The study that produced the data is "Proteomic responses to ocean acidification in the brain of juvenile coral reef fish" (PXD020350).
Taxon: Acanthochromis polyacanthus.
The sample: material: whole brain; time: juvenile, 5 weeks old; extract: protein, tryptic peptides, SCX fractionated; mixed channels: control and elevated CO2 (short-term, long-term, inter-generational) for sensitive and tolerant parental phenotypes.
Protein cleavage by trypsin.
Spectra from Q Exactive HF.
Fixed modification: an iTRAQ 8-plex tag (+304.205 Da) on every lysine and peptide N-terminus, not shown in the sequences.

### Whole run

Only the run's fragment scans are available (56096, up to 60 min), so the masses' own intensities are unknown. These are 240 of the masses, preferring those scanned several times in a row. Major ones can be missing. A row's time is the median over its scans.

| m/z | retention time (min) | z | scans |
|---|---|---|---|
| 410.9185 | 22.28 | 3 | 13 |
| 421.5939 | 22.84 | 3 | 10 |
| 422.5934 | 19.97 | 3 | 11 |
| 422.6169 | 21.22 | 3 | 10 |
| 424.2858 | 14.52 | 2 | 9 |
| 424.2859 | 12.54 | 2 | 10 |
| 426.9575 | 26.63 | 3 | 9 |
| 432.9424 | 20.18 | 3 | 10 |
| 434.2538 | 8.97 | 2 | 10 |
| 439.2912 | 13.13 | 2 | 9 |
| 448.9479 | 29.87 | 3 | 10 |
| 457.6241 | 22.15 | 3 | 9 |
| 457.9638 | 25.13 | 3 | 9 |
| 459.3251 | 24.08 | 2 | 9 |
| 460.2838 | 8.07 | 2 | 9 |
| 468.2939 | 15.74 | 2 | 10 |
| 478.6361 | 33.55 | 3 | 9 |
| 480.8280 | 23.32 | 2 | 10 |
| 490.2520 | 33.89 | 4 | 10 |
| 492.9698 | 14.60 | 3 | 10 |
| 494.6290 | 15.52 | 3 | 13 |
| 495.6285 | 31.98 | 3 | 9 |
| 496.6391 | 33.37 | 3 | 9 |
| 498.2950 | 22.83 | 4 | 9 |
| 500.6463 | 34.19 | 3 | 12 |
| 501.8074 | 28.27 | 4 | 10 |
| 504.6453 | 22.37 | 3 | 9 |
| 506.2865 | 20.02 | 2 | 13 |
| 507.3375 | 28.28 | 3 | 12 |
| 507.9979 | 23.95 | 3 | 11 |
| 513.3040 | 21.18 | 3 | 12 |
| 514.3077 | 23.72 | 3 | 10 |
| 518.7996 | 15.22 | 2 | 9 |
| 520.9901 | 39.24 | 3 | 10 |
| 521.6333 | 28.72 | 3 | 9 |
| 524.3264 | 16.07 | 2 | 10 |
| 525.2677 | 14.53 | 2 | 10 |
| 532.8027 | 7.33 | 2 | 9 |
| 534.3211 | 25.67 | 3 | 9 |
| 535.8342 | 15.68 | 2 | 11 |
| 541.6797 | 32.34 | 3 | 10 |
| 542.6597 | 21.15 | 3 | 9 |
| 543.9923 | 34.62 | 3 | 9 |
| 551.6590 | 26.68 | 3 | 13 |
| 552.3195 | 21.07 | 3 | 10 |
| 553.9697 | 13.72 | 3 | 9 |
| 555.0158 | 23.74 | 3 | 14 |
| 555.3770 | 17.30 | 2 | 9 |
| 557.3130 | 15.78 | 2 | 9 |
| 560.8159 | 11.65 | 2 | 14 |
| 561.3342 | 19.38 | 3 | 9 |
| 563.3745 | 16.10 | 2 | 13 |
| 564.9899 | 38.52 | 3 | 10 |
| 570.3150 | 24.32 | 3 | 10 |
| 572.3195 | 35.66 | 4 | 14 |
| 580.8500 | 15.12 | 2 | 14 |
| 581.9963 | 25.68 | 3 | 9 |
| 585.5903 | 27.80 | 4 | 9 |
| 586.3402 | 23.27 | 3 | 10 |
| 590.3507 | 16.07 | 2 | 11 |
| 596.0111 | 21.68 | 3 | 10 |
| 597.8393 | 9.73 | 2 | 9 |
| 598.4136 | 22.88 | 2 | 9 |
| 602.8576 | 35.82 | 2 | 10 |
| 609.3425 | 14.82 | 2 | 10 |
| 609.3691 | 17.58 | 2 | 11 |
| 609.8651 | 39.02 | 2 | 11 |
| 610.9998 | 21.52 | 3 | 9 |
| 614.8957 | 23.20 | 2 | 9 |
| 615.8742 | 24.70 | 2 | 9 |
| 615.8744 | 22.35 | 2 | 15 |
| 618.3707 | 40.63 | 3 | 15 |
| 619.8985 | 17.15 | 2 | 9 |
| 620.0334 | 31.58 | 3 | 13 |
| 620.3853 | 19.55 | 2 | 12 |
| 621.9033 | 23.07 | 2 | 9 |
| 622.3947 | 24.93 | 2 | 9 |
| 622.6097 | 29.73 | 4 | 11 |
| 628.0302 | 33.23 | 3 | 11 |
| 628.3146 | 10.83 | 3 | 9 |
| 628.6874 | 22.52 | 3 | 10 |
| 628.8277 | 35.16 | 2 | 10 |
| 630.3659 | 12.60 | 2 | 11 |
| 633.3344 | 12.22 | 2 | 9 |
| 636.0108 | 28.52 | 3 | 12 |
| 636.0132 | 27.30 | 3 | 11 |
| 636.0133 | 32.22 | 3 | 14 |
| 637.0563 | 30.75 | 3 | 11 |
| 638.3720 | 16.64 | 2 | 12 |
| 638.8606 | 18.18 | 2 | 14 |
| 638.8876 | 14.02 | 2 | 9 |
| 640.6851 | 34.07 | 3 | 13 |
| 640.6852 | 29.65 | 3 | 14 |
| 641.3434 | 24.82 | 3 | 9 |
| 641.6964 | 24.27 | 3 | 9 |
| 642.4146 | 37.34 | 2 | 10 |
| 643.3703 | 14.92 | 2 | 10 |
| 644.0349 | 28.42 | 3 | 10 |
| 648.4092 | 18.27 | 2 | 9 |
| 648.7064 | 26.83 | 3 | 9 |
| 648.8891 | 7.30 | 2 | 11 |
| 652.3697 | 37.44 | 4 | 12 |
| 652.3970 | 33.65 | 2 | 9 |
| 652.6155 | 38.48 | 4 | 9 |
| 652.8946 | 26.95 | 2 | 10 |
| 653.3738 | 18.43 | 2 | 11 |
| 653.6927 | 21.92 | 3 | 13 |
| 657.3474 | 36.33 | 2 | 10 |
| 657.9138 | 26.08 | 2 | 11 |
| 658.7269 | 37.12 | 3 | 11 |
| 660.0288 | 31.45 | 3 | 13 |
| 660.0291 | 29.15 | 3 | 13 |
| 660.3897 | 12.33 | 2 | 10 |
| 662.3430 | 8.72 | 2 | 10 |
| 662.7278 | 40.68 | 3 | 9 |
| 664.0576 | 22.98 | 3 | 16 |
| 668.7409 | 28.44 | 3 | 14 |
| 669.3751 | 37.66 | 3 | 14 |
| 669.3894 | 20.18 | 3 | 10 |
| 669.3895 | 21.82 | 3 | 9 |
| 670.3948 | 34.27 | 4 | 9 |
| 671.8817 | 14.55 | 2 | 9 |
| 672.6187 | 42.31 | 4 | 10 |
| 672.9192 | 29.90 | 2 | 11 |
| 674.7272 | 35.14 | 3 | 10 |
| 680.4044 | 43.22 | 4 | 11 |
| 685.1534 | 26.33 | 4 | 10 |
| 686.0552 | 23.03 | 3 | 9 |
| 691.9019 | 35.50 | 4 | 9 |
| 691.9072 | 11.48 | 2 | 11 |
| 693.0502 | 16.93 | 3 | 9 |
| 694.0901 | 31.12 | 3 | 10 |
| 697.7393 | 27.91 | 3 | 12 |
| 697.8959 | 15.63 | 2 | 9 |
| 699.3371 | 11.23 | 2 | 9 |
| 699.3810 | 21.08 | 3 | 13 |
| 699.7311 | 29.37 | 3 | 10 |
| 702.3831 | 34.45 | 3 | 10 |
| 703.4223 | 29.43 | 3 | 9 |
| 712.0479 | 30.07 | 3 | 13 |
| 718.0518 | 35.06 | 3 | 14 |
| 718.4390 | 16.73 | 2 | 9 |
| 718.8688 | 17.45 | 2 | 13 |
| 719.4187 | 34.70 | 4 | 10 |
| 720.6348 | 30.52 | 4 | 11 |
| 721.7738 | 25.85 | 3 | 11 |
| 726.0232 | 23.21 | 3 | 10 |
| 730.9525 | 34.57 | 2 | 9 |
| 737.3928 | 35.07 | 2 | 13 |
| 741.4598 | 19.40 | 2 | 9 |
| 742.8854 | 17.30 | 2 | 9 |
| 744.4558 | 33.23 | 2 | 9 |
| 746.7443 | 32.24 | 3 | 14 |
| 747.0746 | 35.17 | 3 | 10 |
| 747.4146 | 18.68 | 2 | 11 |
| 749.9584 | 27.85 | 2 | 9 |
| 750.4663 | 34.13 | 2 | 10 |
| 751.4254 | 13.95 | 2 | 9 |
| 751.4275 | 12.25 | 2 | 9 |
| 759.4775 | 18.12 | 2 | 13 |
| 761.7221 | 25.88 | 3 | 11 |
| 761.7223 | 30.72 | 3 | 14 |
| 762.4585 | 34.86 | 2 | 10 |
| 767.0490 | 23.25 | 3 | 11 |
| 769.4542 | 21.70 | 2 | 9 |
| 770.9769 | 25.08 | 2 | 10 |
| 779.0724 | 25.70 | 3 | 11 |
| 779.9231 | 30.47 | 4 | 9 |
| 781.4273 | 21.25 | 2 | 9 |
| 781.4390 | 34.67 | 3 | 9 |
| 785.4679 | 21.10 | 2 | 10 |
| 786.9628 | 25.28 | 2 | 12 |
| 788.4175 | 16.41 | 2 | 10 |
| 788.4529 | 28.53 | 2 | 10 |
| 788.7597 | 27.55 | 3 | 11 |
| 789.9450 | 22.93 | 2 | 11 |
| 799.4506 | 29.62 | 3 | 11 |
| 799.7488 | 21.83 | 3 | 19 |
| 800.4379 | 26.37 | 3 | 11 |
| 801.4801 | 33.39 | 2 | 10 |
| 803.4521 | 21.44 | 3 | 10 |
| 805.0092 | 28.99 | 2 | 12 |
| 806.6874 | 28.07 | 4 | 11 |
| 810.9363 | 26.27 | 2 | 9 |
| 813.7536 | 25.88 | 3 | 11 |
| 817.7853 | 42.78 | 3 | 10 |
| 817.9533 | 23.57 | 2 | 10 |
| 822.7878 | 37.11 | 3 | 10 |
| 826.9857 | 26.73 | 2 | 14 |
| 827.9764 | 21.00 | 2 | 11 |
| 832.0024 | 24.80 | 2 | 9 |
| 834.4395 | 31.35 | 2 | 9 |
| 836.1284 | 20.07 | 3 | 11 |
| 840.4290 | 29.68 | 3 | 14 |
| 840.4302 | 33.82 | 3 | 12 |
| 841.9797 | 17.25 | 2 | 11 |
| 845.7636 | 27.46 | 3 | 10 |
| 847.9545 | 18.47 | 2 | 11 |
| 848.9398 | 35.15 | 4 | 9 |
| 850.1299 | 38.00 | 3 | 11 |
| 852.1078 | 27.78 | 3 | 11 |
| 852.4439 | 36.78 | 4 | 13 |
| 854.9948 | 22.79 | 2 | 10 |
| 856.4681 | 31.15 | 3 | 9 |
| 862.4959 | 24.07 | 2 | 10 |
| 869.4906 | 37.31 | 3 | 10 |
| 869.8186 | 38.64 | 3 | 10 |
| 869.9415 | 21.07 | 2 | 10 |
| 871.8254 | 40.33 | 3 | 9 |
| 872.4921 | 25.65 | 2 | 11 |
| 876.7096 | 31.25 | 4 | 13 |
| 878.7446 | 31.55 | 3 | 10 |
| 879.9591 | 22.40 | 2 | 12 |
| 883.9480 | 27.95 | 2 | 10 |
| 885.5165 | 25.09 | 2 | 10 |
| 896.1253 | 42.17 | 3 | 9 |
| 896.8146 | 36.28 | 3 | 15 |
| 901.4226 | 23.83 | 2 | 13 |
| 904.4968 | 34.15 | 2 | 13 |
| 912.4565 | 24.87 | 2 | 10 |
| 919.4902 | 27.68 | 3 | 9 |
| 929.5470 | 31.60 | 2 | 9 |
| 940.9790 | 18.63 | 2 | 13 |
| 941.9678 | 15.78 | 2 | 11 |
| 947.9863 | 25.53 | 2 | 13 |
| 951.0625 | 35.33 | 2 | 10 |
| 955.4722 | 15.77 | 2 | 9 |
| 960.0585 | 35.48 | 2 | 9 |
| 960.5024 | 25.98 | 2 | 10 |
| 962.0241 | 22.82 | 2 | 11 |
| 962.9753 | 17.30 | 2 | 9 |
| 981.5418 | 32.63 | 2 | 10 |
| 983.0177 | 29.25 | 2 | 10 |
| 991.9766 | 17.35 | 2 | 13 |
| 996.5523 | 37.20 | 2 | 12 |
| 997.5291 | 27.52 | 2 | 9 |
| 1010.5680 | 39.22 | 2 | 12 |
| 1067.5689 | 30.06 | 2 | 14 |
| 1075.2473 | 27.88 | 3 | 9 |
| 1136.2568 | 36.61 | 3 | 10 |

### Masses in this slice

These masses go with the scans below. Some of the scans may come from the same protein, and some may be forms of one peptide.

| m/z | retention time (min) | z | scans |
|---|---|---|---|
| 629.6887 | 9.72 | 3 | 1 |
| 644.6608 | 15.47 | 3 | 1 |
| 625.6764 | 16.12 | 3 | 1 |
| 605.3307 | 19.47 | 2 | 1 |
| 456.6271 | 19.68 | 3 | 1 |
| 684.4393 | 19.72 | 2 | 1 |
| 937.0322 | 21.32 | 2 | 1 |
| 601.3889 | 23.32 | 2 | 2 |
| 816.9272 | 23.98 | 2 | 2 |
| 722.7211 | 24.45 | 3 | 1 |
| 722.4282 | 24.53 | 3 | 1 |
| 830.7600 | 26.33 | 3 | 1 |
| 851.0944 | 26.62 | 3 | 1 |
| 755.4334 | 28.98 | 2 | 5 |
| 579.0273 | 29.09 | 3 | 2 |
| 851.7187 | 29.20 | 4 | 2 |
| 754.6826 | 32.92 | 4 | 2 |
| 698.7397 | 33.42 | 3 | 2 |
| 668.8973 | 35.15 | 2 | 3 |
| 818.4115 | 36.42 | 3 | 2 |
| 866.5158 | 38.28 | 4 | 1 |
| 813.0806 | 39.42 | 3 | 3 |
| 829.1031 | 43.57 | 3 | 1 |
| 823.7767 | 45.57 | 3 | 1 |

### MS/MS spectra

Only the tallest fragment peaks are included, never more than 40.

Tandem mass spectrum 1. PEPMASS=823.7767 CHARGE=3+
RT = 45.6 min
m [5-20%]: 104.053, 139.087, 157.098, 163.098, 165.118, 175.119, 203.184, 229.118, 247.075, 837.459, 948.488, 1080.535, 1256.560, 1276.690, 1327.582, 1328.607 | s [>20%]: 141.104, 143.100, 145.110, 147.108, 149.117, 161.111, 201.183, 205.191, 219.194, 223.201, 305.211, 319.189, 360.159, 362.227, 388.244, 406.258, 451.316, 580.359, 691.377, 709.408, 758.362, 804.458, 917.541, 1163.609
Suggested sequence: TPMGIIMDLLDQQEEK
Estimated confidence: 0.99
Source protein: PRA1 family protein (A0A3Q1F755)
Labelled peaks: imm(M) at 104.053, whole tag at 305.211, IMD internal at 360.159, b1 at 406.258, y1 at 451.316, y2 at 580.359, b4 at 691.377, y3 at 709.408, b5 at 804.458, y4 at 837.459, b6 at 917.541, y5-17 at 948.488, y6 at 1080.535, b8 at 1163.609, b9 at 1276.690

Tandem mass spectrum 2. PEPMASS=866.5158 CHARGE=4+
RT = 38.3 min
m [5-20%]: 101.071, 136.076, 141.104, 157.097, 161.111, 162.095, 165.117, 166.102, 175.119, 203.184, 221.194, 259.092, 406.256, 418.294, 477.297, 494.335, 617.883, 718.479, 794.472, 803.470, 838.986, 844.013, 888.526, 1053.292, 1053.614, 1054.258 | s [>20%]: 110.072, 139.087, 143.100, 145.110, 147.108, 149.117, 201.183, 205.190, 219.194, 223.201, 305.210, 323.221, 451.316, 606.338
Suggested sequence: TAEPVKLEEAVVATAVEELRPVAK isolated at M+1
Estimated confidence: 0.90
Source protein: Interleukin enhancer binding factor 3b (A0A3Q1EYB2)
Labelled peaks: whole tag at 305.210, b1 at 406.256, y1 at 451.316, b2 at 477.297, y6(2+) at 494.335, b3 at 606.338, b6(2+) at 617.883, y4 at 718.479, y12(2+) at 794.472, b9(2+) at 803.470, b10(2+) at 838.986, y13(2+) at 844.013, b11(2+) at 888.526

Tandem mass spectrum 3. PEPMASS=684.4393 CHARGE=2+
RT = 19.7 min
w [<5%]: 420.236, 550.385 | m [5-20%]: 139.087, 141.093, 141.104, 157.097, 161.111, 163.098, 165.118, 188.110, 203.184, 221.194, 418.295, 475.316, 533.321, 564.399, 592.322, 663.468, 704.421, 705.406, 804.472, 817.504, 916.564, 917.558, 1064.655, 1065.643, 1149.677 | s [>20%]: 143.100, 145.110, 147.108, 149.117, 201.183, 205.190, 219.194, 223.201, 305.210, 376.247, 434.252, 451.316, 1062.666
Suggested sequence: EASIVIK
Estimated confidence: 0.70
Source protein: Interleukin enhancer binding factor 3b (A0A3Q1EYB2), if the peptide is right
Labelled peaks: whole tag at 305.210, b1 at 434.252, y1 at 451.316, y2 at 564.399, b3 at 592.322, y3 at 663.468, b4 at 705.406, b5 at 804.472, b6 at 917.558

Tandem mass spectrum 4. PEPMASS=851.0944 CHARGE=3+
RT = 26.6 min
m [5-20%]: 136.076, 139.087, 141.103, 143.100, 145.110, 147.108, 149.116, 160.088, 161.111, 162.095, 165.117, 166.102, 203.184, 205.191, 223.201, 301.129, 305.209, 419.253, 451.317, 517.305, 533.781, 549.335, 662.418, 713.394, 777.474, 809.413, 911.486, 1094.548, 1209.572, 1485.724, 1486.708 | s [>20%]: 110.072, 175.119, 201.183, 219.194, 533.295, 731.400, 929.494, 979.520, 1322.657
Suggested sequence: NNPTPTHYLDDGLYESVGVR
Estimated confidence: 0.99
Source protein: Uncharacterized LOC110949813 (A0A3Q1EXI4)
Labelled peaks: imm(H) at 110.072, imm(Y) at 136.076, y1 at 175.119, HY internal at 301.129, whole tag at 305.209, b1 at 419.253, y5 at 517.305, b2 at 533.295, b7(2+) at 533.781, b4-18 at 713.394, b4 at 731.400, y7 at 809.413, b6-18 at 911.486, b6 at 929.494, y9 at 979.520, y10 at 1094.548, y11 at 1209.572, y12 at 1322.657, y13 at 1485.724

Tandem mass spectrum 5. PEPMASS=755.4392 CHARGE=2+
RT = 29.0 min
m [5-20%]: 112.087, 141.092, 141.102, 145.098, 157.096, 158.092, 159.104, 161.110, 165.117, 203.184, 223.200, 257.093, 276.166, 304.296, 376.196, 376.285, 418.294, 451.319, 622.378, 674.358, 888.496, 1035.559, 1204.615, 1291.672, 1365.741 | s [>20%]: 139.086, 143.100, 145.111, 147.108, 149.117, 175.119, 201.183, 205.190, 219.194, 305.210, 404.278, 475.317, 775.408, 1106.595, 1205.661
Suggested sequence: VAFITGGGTGLGR
Estimated confidence: 0.99
Source protein: 2,4-dienoyl-CoA reductase [(3E)-enoyl-CoA-producing], mitochondrial (A0A3Q1F3P8)
Labelled peaks: imm(R-17) at 112.087, y1-17 at 158.092, y1 at 175.119, whole tag at 305.210, a1 at 376.285, b1 at 404.278, b2 at 475.317, b3 at 622.378, y8 at 674.358, y9 at 775.408, y10 at 888.496, y11 at 1035.559, y12 at 1106.595

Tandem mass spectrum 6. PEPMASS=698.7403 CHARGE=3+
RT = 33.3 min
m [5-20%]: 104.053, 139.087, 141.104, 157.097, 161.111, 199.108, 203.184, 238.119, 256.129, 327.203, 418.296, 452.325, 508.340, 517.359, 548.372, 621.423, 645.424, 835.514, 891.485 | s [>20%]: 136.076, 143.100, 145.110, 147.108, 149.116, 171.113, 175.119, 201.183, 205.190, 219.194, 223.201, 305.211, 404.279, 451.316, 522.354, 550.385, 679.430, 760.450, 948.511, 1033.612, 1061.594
Suggested sequence: VLQDMGLPTGVEVK
Estimated confidence: 0.99
Source protein: Interleukin enhancer binding factor 3b (A0A3Q1EYB2)
Labelled peaks: imm(M) at 104.053, GV internal at 157.097, GL internal at 171.113, PT internal at 199.108, PTG-18 internal at 238.119, PTG internal at 256.129, whole tag at 305.211, b1 at 404.279, y1 at 451.316, b2 at 517.359, y2 at 550.385, b3 at 645.424, y3 at 679.430, b4 at 760.450, y5 at 835.514, b5 at 891.485, b6 at 948.511, y7 at 1033.612, b7 at 1061.594

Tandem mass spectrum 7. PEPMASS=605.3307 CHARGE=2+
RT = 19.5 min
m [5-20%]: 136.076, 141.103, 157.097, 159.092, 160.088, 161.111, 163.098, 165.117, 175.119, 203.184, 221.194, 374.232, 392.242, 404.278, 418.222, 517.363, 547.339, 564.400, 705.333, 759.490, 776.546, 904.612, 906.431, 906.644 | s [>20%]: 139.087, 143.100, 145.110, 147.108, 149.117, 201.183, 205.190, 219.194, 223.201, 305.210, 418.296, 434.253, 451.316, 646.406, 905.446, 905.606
Suggested sequence: SLASEWGR
Estimated confidence: 0.90
Source protein: 2,4-dienoyl-CoA reductase [(3E)-enoyl-CoA-producing], mitochondrial (A0A3Q1F3P8)
Labelled peaks: imm(W) at 159.092, y1 at 175.119, whole tag at 305.210, b1 at 392.242, y3 at 418.222, y6 at 705.333

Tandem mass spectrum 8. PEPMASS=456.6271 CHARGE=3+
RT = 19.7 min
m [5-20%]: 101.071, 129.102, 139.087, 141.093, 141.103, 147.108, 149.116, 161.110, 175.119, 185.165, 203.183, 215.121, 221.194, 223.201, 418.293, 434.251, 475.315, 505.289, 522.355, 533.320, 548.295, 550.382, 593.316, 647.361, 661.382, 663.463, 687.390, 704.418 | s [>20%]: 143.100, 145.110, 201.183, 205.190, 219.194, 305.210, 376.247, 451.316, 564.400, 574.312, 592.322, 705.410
Suggested sequence: EASIVIK
Estimated confidence: 0.95
Source protein: Interleukin enhancer binding factor 3b (A0A3Q1EYB2)
Labelled peaks: whole tag at 305.210, b1 at 434.251, y1 at 451.316, b2 at 505.289, y2 at 564.400, b3-18 at 574.312, b3 at 592.322, y3 at 663.463, b4-18 at 687.390, b4 at 705.410

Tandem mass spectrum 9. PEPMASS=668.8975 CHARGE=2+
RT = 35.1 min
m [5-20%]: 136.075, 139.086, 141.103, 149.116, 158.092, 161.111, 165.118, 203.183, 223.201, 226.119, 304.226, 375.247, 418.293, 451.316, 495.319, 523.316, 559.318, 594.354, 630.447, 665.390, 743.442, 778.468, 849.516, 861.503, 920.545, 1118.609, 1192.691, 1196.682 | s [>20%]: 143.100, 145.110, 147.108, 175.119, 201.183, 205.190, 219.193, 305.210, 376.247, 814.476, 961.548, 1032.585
Suggested sequence: AFAALAALER
Estimated confidence: 0.99
Source protein: Interleukin enhancer binding factor 3b (A0A3Q1EYB2)
Labelled peaks: y1-17 at 158.092, y1 at 175.119, whole tag at 305.210, b1 at 376.247, a2 at 495.319, b2 at 523.316, y5 at 559.318, b3 at 594.354, b4 at 665.390, y7 at 743.442, b5 at 778.468, y8 at 814.476, b6 at 849.516, b7 at 920.545, y9 at 961.548

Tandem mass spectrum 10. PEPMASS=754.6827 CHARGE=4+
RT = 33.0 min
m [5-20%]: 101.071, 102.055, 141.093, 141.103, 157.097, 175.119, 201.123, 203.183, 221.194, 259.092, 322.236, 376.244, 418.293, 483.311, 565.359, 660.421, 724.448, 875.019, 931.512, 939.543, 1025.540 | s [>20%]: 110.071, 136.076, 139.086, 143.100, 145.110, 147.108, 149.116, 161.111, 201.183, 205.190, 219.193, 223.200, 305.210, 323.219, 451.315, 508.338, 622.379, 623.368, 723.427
Suggested sequence: KLDILQQTAEEISSQTGNK
Estimated confidence: 0.99
Source protein: 2,4-dienoyl-CoA reductase [(3E)-enoyl-CoA-producing], mitochondrial (A0A3Q1F3P8)
Labelled peaks: imm(Q) at 101.071, imm(E) at 102.055, whole tag at 305.210, y1 at 451.315, b3(2+) at 483.311, y2 at 565.359, y3 at 622.379, b6(2+) at 660.421, y4 at 723.427, b7(2+) at 724.448, b10(2+) at 875.019, b11(2+) at 939.543, y7 at 1025.540

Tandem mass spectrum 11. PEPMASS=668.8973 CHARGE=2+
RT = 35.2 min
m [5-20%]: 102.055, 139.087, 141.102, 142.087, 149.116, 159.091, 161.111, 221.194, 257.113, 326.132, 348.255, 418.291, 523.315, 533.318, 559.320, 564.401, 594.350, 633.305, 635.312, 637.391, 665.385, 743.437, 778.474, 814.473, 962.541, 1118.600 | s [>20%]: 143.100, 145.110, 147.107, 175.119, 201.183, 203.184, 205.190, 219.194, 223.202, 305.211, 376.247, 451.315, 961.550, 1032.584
Same precursor as scan 9 and at about the same time. The peaks in common include that scan's b3, b4, b5, y1, y5, y7, y8 and y9.
Suggested sequence: AFAALAALER
Estimated confidence: 0.99
Source protein: Interleukin enhancer binding factor 3b (A0A3Q1EYB2)
Labelled peaks: imm(E) at 102.055, y1 at 175.119, whole tag at 305.211, a1 at 348.255, b1 at 376.247, b2 at 523.315, y5 at 559.320, b3 at 594.350, a4 at 637.391, b4 at 665.385, y7 at 743.437, b5 at 778.474, y8 at 814.473, y9 at 961.550

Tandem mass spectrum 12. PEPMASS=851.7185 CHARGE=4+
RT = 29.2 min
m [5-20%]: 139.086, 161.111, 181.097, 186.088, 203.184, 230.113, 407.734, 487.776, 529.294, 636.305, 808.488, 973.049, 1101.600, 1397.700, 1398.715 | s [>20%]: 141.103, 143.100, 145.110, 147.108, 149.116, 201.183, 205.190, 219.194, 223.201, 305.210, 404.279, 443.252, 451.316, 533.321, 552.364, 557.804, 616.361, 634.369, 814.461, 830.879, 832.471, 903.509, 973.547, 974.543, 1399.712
Suggested sequence: VETPTAATGAANADDVEVIADRGPILTK
Estimated confidence: 0.90
Source protein: Interleukin enhancer binding factor 3b (A0A3Q1EYB2)
Labelled peaks: ATG internal at 230.113, whole tag at 305.210, b1 at 404.279, y1 at 451.316, b2 at 533.321, y2 at 552.364, b3-18 at 616.361, b3 at 634.369, y12(2+) at 808.488, b5-18 at 814.461, b5 at 832.471, b6 at 903.509, y15(2+) at 973.049, y15(2+)+i at 973.547, b7 at 974.543

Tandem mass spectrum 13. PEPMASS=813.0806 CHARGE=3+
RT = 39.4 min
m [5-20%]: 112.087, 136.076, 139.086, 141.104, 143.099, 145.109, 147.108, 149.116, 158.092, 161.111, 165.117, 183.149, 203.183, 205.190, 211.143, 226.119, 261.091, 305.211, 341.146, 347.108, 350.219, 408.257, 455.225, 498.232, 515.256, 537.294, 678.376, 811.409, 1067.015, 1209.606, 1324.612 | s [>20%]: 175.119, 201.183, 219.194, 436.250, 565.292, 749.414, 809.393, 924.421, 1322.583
Suggested sequence: MELAPLRPWDDFFPGADR
Estimated confidence: 0.99
Source protein: PRA1 family protein (A0A3Q1F755)
Labelled peaks: imm(R-17) at 112.087, y1-17 at 158.092, y1 at 175.119, PL-28 internal at 183.149, PL internal at 211.143, PGA internal at 226.119, whole tag at 305.211, PGAD internal at 341.146, a1 at 408.257, b1 at 436.250, y5-17 at 498.232, y5 at 515.256, a2 at 537.294, b2 at 565.292, b3 at 678.376, b4 at 749.414, y7 at 809.393, y8 at 924.421, y11 at 1322.583

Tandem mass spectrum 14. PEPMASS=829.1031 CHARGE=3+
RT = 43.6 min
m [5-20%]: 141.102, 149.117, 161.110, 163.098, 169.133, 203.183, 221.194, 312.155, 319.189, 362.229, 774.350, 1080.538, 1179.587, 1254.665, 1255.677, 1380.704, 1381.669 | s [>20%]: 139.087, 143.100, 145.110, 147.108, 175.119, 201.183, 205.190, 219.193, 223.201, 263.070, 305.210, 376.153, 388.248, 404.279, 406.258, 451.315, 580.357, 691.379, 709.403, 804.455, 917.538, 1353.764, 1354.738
Compared with scan 1, this peptide measures about 15.98 Da heavier. The peaks in common include that scan's b1, b4, b5, b6, y1, y2, y3 and y6. Moved by the same mass: scan 1's b8 to 1179.587.
Suggested sequence: TPMGIIM(ox)DLLDQQEEK
Estimated confidence: 0.90
Source protein: PRA1 family protein (A0A3Q1F755)
Labelled peaks: whole tag at 305.210, IM(ox)D internal at 376.153, b1 at 406.258, y1 at 451.315, y2 at 580.357, b4 at 691.379, y3 at 709.403, b5 at 804.455, b6 at 917.538, y6 at 1080.538, b8 at 1179.587

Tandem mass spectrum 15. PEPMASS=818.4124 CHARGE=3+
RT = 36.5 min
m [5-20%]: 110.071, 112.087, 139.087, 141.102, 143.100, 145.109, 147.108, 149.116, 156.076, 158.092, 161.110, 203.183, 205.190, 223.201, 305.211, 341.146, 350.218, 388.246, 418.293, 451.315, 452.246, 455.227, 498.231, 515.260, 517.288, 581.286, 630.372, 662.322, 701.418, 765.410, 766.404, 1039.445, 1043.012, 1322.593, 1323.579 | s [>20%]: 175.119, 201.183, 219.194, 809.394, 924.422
Against scan 13, the neutral mass is about 16.00 Da heavier. Shared peaks include scan 13's y1, y5, y7, y8 and y11. Moved by the same mass: scan 13's b1 to 452.246, b2 to 581.286, b4 to 765.410.
Suggested sequence: M(ox)ELAPLRPWDDFFPGADR
Estimated confidence: 0.99
Source protein: PRA1 family protein (A0A3Q1F755)
Labelled peaks: imm(R-17) at 112.087, y1-17 at 158.092, y1 at 175.119, whole tag at 305.211, PGAD internal at 341.146, b1 at 452.246, y5-17 at 498.231, y5 at 515.260, b2-64 at 517.288, b2 at 581.286, b3-64 at 630.372, y6 at 662.322, b4 at 765.410, y7 at 809.394, y8 at 924.422, y9 at 1039.445, y11 at 1322.593

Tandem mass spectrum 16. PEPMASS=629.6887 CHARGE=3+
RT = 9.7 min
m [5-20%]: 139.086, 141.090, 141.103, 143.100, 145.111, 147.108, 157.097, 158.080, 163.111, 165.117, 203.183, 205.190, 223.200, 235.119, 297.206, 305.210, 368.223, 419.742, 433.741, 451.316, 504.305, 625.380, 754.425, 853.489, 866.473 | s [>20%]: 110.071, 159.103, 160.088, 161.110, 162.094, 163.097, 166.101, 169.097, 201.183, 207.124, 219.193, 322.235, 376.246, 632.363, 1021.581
Suggested sequence: AQQPHPAVESSK
Estimated confidence: 0.99
Source protein: G protein-coupled receptor 158a (A0A3Q1HK15)
Labelled peaks: imm(H) at 110.071, whole tag at 305.210, b1 at 376.246, b5(2+) at 433.741, y1 at 451.316, b2 at 504.305, y3 at 625.380, b3 at 632.363, y4 at 754.425, y5 at 853.489, b5 at 866.473, y7 at 1021.581

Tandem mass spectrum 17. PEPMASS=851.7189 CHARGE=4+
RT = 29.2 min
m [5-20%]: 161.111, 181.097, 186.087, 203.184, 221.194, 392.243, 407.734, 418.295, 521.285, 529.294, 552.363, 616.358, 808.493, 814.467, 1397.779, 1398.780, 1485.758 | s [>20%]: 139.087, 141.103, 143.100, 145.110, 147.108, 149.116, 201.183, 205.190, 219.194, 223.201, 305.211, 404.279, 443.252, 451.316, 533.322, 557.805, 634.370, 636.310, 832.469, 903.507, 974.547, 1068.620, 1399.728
The same precursor as scan 12 and at about the same time. Shared peaks include that scan's b2, b3, b5, b6, b7, y1, y2 and y12(2+).
Suggested sequence: VETPTAATGAANADDVEVIADRGPILTK
Estimated confidence: 0.90
Source protein: Interleukin enhancer binding factor 3b (A0A3Q1EYB2)
Labelled peaks: whole tag at 305.211, b1 at 404.279, y1 at 451.316, b2 at 533.322, y2 at 552.363, b3-18 at 616.358, b3 at 634.370, y12(2+) at 808.493, b5-18 at 814.467, b5 at 832.469, b6 at 903.507, b7 at 974.547

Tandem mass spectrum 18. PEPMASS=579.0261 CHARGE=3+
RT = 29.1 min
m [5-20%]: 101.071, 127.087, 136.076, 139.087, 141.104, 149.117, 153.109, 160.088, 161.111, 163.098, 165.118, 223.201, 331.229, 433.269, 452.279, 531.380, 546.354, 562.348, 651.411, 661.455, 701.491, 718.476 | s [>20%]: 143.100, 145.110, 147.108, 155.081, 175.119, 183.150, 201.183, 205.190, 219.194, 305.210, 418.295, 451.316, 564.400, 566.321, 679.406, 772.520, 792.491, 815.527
Suggested sequence: FNIIQPGPIK
Estimated confidence: 0.99
Source protein: 2,4-dienoyl-CoA reductase [(3E)-enoyl-CoA-producing], mitochondrial (A0A3Q1F3P8)
Labelled peaks: imm(Q) at 101.071, PG-28 internal at 127.087, PG internal at 155.081, whole tag at 305.210, y3(2+) at 331.229, y1 at 451.316, b1 at 452.279, y2 at 564.400, b2 at 566.321, a3 at 651.411, y3 at 661.455, b3 at 679.406, y4 at 718.476, b4 at 792.491, y5 at 815.527

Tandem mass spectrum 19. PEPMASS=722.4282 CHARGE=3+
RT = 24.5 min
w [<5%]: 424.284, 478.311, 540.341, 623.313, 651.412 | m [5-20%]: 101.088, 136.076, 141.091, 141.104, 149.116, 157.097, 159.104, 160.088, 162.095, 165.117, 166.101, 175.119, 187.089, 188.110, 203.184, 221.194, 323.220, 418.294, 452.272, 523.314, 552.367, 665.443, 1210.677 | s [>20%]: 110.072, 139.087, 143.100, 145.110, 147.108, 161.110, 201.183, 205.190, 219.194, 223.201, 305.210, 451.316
Suggested sequence: FAKPEFGDLTK
Estimated confidence: 0.90
Source protein: PRA1 family protein (A0A3Q1F755)
Labelled peaks: whole tag at 305.210, a1 at 424.284, y1 at 451.316, b1 at 452.272, b3(2+) at 478.311, b2 at 523.314, y2 at 552.367, y3 at 665.443, y8 at 1210.677

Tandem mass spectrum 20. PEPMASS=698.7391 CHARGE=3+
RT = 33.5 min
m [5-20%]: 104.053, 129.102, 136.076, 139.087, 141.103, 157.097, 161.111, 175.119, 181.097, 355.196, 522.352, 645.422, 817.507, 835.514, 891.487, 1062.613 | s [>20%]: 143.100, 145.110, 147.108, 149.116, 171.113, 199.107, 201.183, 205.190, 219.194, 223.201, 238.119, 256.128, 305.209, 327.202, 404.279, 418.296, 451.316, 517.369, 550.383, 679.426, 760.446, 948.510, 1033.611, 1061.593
Same precursor as scan 6 and at about the same time. Shared peaks include that scan's b5, b6, b7, y1, y2, y3, y5 and y7.
Suggested sequence: VLQDMGLPTGVEVK
Estimated confidence: 0.99
Source protein: Interleukin enhancer binding factor 3b (A0A3Q1EYB2)
Labelled peaks: imm(M) at 104.053, GV-28 internal at 129.102, GV internal at 157.097, GL internal at 171.113, PT-18 internal at 181.097, PT internal at 199.107, PTG-18 internal at 238.119, PTG internal at 256.128, whole tag at 305.209, PTGV internal at 355.196, b1 at 404.279, y1 at 451.316, y2 at 550.383, b3 at 645.422, y3 at 679.426, b4 at 760.446, y5-18 at 817.507, y5 at 835.514, b5 at 891.487, b6 at 948.510, y7 at 1033.611, b7 at 1061.593

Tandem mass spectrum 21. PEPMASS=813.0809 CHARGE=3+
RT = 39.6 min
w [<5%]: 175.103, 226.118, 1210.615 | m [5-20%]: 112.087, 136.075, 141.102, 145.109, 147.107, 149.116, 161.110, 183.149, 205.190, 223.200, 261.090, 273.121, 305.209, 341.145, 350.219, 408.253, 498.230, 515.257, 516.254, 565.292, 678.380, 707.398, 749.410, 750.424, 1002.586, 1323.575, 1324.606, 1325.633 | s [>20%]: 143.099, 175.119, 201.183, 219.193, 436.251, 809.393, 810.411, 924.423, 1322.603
The same precursor as scan 13 and at about the same time. The peaks in common include that scan's b2, b3, b4, y1, y5, y7, y8 and y11.
Suggested sequence: MELAPLRPWDDFFPGADR
Estimated confidence: 0.99
Source protein: PRA1 family protein (A0A3Q1F755)
Labelled peaks: imm(R-17) at 112.087, y1 at 175.119, PGA internal at 226.118, y2-17 at 273.121, PGAD internal at 341.145, a1 at 408.253, b1 at 436.251, y5-17 at 498.230, y5 at 515.257, b2 at 565.292, b3 at 678.380, b4 at 749.410, y7 at 809.393, y8 at 924.423, y11 at 1322.603

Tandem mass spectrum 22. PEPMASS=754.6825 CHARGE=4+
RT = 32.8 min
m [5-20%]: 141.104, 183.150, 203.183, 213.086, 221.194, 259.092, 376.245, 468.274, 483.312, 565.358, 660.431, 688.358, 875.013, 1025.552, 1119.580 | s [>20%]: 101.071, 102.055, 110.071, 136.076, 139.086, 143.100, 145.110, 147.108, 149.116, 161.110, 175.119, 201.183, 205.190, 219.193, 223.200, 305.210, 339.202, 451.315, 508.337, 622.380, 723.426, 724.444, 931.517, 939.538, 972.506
The same precursor as scan 10 and at about the same time. The peaks in common include scan 10's b6(2+), b10(2+), b11(2+), y1, y2, y3, y4 and y7.
Suggested sequence: KLDILQQTAEEISSQTGNK
Estimated confidence: 0.99
Source protein: 2,4-dienoyl-CoA reductase [(3E)-enoyl-CoA-producing], mitochondrial (A0A3Q1F3P8)
Labelled peaks: imm(Q) at 101.071, imm(E) at 102.055, whole tag at 305.210, y1 at 451.315, b3(2+) at 483.312, y2 at 565.358, y3 at 622.380, b6(2+) at 660.431, y4 at 723.426, b10(2+) at 875.013, b11(2+) at 939.538, y7 at 1025.552

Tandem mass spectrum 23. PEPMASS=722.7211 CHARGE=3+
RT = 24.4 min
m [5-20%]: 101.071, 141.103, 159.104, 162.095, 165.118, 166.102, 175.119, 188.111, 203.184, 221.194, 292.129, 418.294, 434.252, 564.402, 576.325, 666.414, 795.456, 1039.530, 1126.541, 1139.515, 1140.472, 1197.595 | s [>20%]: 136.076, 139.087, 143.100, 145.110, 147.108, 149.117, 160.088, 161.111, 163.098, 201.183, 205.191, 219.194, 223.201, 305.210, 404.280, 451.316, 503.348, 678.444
Suggested sequence: VVYEEDSAYQNIK
Estimated confidence: 0.99
Source protein: Spermine synthase (A0A3Q1EPI2)
Labelled peaks: imm(Q) at 101.071, imm(Y) at 136.076, whole tag at 305.210, b1 at 404.280, y1 at 451.316, b2 at 503.348, y2 at 564.402, b3 at 666.414, y3 at 678.444, b4 at 795.456, b6 at 1039.530, b8 at 1197.595

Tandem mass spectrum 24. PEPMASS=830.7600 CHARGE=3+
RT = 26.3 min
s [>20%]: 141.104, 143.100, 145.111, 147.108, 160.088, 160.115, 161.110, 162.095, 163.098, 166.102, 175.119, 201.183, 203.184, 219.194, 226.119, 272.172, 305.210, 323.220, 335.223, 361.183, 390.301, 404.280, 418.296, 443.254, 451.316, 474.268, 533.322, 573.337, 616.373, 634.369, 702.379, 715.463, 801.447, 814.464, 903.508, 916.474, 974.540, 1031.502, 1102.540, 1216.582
Against scan 12, the neutral mass is about 913.59 Da lighter. Shared peaks include that scan's b1, b2, b3, b6 and b7.
Suggested sequence: VETPTAATGAANADDVEVIADR
Estimated confidence: 0.99
Source protein: Interleukin enhancer binding factor 3b (A0A3Q1EYB2)
Labelled peaks: y1 at 175.119, whole tag at 305.210, y3 at 361.183, b1 at 404.280, y4 at 474.268, b2 at 533.322, y5 at 573.337, b3 at 634.369, y6 at 702.379, y7 at 801.447, b5-18 at 814.464, b6 at 903.508, y8 at 916.474, b7 at 974.540, y9 at 1031.502, y10 at 1102.540, y11 at 1216.582

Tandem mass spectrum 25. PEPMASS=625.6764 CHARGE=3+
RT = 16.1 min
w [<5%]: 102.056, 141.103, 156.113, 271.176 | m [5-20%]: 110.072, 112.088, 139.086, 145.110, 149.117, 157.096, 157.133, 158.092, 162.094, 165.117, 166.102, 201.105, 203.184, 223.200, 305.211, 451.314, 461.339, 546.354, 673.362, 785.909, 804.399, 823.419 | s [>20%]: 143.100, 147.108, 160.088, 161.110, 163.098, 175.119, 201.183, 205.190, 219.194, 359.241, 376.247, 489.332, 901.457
Suggested sequence: AIGTGNRPMGAGEALR
Estimated confidence: 0.99
Source protein: Interleukin enhancer binding factor 3b (A0A3Q1EYB2)
Labelled peaks: imm(E) at 102.056, imm(R-17) at 112.088, y1-17 at 158.092, y1 at 175.119, y2-17 at 271.176, whole tag at 305.211, y3 at 359.241, b1 at 376.247, a2 at 461.339, b2 at 489.332, b3 at 546.354, y7 at 673.362, b14-17(2+) at 785.909, y8 at 804.399, y9 at 901.457

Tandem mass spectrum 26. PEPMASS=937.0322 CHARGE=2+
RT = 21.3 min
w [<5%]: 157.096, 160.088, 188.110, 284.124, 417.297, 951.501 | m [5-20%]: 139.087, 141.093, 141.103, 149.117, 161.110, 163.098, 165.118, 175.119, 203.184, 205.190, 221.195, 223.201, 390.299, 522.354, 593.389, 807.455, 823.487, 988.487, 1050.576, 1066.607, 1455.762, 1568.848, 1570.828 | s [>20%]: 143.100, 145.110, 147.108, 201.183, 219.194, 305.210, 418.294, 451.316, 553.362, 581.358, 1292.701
Suggested sequence: LYPEGSVTEAAK
Estimated confidence: 0.99
Source protein: Interleukin enhancer binding factor 3b (A0A3Q1EYB2)
Labelled peaks: PEG internal at 284.124, whole tag at 305.210, a1 at 390.299, b1 at 418.294, y1 at 451.316, y2 at 522.354, a2 at 553.362, b2 at 581.358, y3 at 593.389, b4 at 807.455, y5 at 823.487, b6 at 951.501, b7 at 1050.576, y8 at 1066.607, y10 at 1292.701, y11 at 1455.762

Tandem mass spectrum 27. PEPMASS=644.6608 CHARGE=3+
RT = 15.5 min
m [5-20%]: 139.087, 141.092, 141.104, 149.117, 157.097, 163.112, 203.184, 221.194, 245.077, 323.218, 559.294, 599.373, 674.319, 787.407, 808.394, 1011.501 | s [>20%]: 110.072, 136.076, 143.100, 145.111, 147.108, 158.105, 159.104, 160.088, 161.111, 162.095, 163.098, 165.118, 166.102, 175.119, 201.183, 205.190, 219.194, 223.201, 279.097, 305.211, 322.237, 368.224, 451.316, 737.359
Suggested sequence: ESTDAISHLDQQQR
Estimated confidence: 0.99
Source protein: Interleukin enhancer binding factor 3b (A0A3Q1EYB2)
Labelled peaks: imm(H) at 110.072, y1 at 175.119, whole tag at 305.211, y4 at 559.294, y5 at 674.319, b4 at 737.359, y6 at 787.407, b5 at 808.394, y8 at 1011.501

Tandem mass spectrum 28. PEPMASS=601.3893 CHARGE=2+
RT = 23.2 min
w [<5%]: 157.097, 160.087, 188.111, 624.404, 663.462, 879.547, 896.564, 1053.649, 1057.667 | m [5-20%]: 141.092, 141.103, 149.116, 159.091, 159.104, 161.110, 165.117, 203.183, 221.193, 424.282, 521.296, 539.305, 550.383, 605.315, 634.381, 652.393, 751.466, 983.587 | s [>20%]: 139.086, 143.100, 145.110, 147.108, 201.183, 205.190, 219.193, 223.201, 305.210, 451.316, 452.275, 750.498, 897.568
Suggested sequence: no confident match

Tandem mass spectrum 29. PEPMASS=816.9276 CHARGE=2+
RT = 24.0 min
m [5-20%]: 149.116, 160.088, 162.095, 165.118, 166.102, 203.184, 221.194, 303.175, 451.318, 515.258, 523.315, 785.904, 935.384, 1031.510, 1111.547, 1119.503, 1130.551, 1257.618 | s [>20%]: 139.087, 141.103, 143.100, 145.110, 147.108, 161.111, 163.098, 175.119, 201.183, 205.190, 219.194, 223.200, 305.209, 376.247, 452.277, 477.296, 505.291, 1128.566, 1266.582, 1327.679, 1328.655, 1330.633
Suggested sequence: AEPPQAMNALMR
Estimated confidence: 0.90
Source protein: Interleukin enhancer binding factor 3b (A0A3Q1EYB2)
Labelled peaks: y1 at 175.119, whole tag at 305.209, b1 at 376.247, a2 at 477.296, b2 at 505.291, y9 at 1031.510, y10-17 at 1111.547, y10 at 1128.566, y11 at 1257.618, b10 at 1327.679

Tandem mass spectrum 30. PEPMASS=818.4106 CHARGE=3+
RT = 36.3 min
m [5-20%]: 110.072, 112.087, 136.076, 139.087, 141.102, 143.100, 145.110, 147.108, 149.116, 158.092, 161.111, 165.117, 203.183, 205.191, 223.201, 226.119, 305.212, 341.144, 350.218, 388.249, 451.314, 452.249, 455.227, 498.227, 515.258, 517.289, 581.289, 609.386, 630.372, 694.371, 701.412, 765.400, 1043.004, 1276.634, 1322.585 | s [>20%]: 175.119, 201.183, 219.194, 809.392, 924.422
The same precursor as scan 15 and at about the same time. Shared peaks include scan 15's b1, b2, b4, y1, y5, y7, y8 and y11.
Suggested sequence: M(ox)ELAPLRPWDDFFPGADR
Estimated confidence: 0.99
Source protein: PRA1 family protein (A0A3Q1F755)
Labelled peaks: imm(R-17) at 112.087, y1-17 at 158.092, y1 at 175.119, PGA internal at 226.119, whole tag at 305.212, PGAD internal at 341.144, b1 at 452.249, y5-17 at 498.227, y5 at 515.258, b2-64 at 517.289, b2 at 581.289, b3-64 at 630.372, b3 at 694.371, b4-64 at 701.412, b4 at 765.400, y7 at 809.392, y8 at 924.422, y11 at 1322.585

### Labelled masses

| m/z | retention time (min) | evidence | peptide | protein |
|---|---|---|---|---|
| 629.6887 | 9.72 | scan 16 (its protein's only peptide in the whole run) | AQQPHPAVESSK | G protein-coupled receptor 158a (A0A3Q1HK15) (rests on one peptide) |
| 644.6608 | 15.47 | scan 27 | ESTDAISHLDQQQR | Interleukin enhancer binding factor 3b (A0A3Q1EYB2) |
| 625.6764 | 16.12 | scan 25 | AIGTGNRPMGAGEALR | Interleukin enhancer binding factor 3b (A0A3Q1EYB2) |
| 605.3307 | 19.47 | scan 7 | SLASEWGR | 2,4-dienoyl-CoA reductase [(3E)-enoyl-CoA-producing], mitochondrial (A0A3Q1F3P8) |
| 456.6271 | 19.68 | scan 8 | EASIVIK | Interleukin enhancer binding factor 3b (A0A3Q1EYB2) |
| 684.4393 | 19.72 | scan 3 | EASIVIK (uncertain) | Interleukin enhancer binding factor 3b (A0A3Q1EYB2), if the peptide is right |
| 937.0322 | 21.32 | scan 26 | LYPEGSVTEAAK | Interleukin enhancer binding factor 3b (A0A3Q1EYB2) |
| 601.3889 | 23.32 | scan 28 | unknown | - |
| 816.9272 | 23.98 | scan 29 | AEPPQAMNALMR | Interleukin enhancer binding factor 3b (A0A3Q1EYB2) |
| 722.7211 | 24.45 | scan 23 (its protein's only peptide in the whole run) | VVYEEDSAYQNIK | Spermine synthase (A0A3Q1EPI2) (rests on one peptide) |
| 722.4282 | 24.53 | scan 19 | FAKPEFGDLTK | PRA1 family protein (A0A3Q1F755) |
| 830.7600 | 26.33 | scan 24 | VETPTAATGAANADDVEVIADR | Interleukin enhancer binding factor 3b (A0A3Q1EYB2) |
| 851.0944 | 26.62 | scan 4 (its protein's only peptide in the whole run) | NNPTPTHYLDDGLYESVGVR | Uncharacterized LOC110949813 (A0A3Q1EXI4) (rests on one peptide) |
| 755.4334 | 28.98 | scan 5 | VAFITGGGTGLGR | 2,4-dienoyl-CoA reductase [(3E)-enoyl-CoA-producing], mitochondrial (A0A3Q1F3P8) |
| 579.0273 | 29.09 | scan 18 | FNIIQPGPIK | 2,4-dienoyl-CoA reductase [(3E)-enoyl-CoA-producing], mitochondrial (A0A3Q1F3P8) |
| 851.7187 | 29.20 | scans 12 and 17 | VETPTAATGAANADDVEVIADRGPILTK | Interleukin enhancer binding factor 3b (A0A3Q1EYB2) |
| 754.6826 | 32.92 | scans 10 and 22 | KLDILQQTAEEISSQTGNK | 2,4-dienoyl-CoA reductase [(3E)-enoyl-CoA-producing], mitochondrial (A0A3Q1F3P8) |
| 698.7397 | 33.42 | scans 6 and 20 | VLQDMGLPTGVEVK | Interleukin enhancer binding factor 3b (A0A3Q1EYB2) |
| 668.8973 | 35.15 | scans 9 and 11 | AFAALAALER | Interleukin enhancer binding factor 3b (A0A3Q1EYB2) |
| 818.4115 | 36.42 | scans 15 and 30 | M(ox)ELAPLRPWDDFFPGADR | PRA1 family protein (A0A3Q1F755) |
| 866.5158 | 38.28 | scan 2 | TAEPVKLEEAVVATAVEELRPVAK isolated at M+1 | Interleukin enhancer binding factor 3b (A0A3Q1EYB2) |
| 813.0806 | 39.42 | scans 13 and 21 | MELAPLRPWDDFFPGADR | PRA1 family protein (A0A3Q1F755) |
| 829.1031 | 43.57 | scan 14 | TPMGIIM(ox)DLLDQQEEK | PRA1 family protein (A0A3Q1F755) |
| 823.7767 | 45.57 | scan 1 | TPMGIIMDLLDQQEEK | PRA1 family protein (A0A3Q1F755) |

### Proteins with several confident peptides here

- Scans 1, 13, 14, 15, 19, 21 and 30: 3 peptides of PRA1 family protein (A0A3Q1F755). These scans cover residues 5-33 and 162-177 of its 191 residues.
- Scans 2, 6, 8, 9, 11, 12, 17, 20, 24, 25, 26, 27 and 29: 10 peptides of Interleukin enhancer binding factor 3b (A0A3Q1EYB2). These scans cover residues 246-252, 352-367, 392-405, 494-505, 558-623 and 678-699 of its 949 residues. Scan 3 may belong here too.
- Scans 5, 7, 10, 18 and 22: 4 peptides of 2,4-dienoyl-CoA reductase [(3E)-enoyl-CoA-producing], mitochondrial (A0A3Q1F3P8). These scans cover residues 59-71, 90-108, 221-228 and 233-242 of its 333 residues.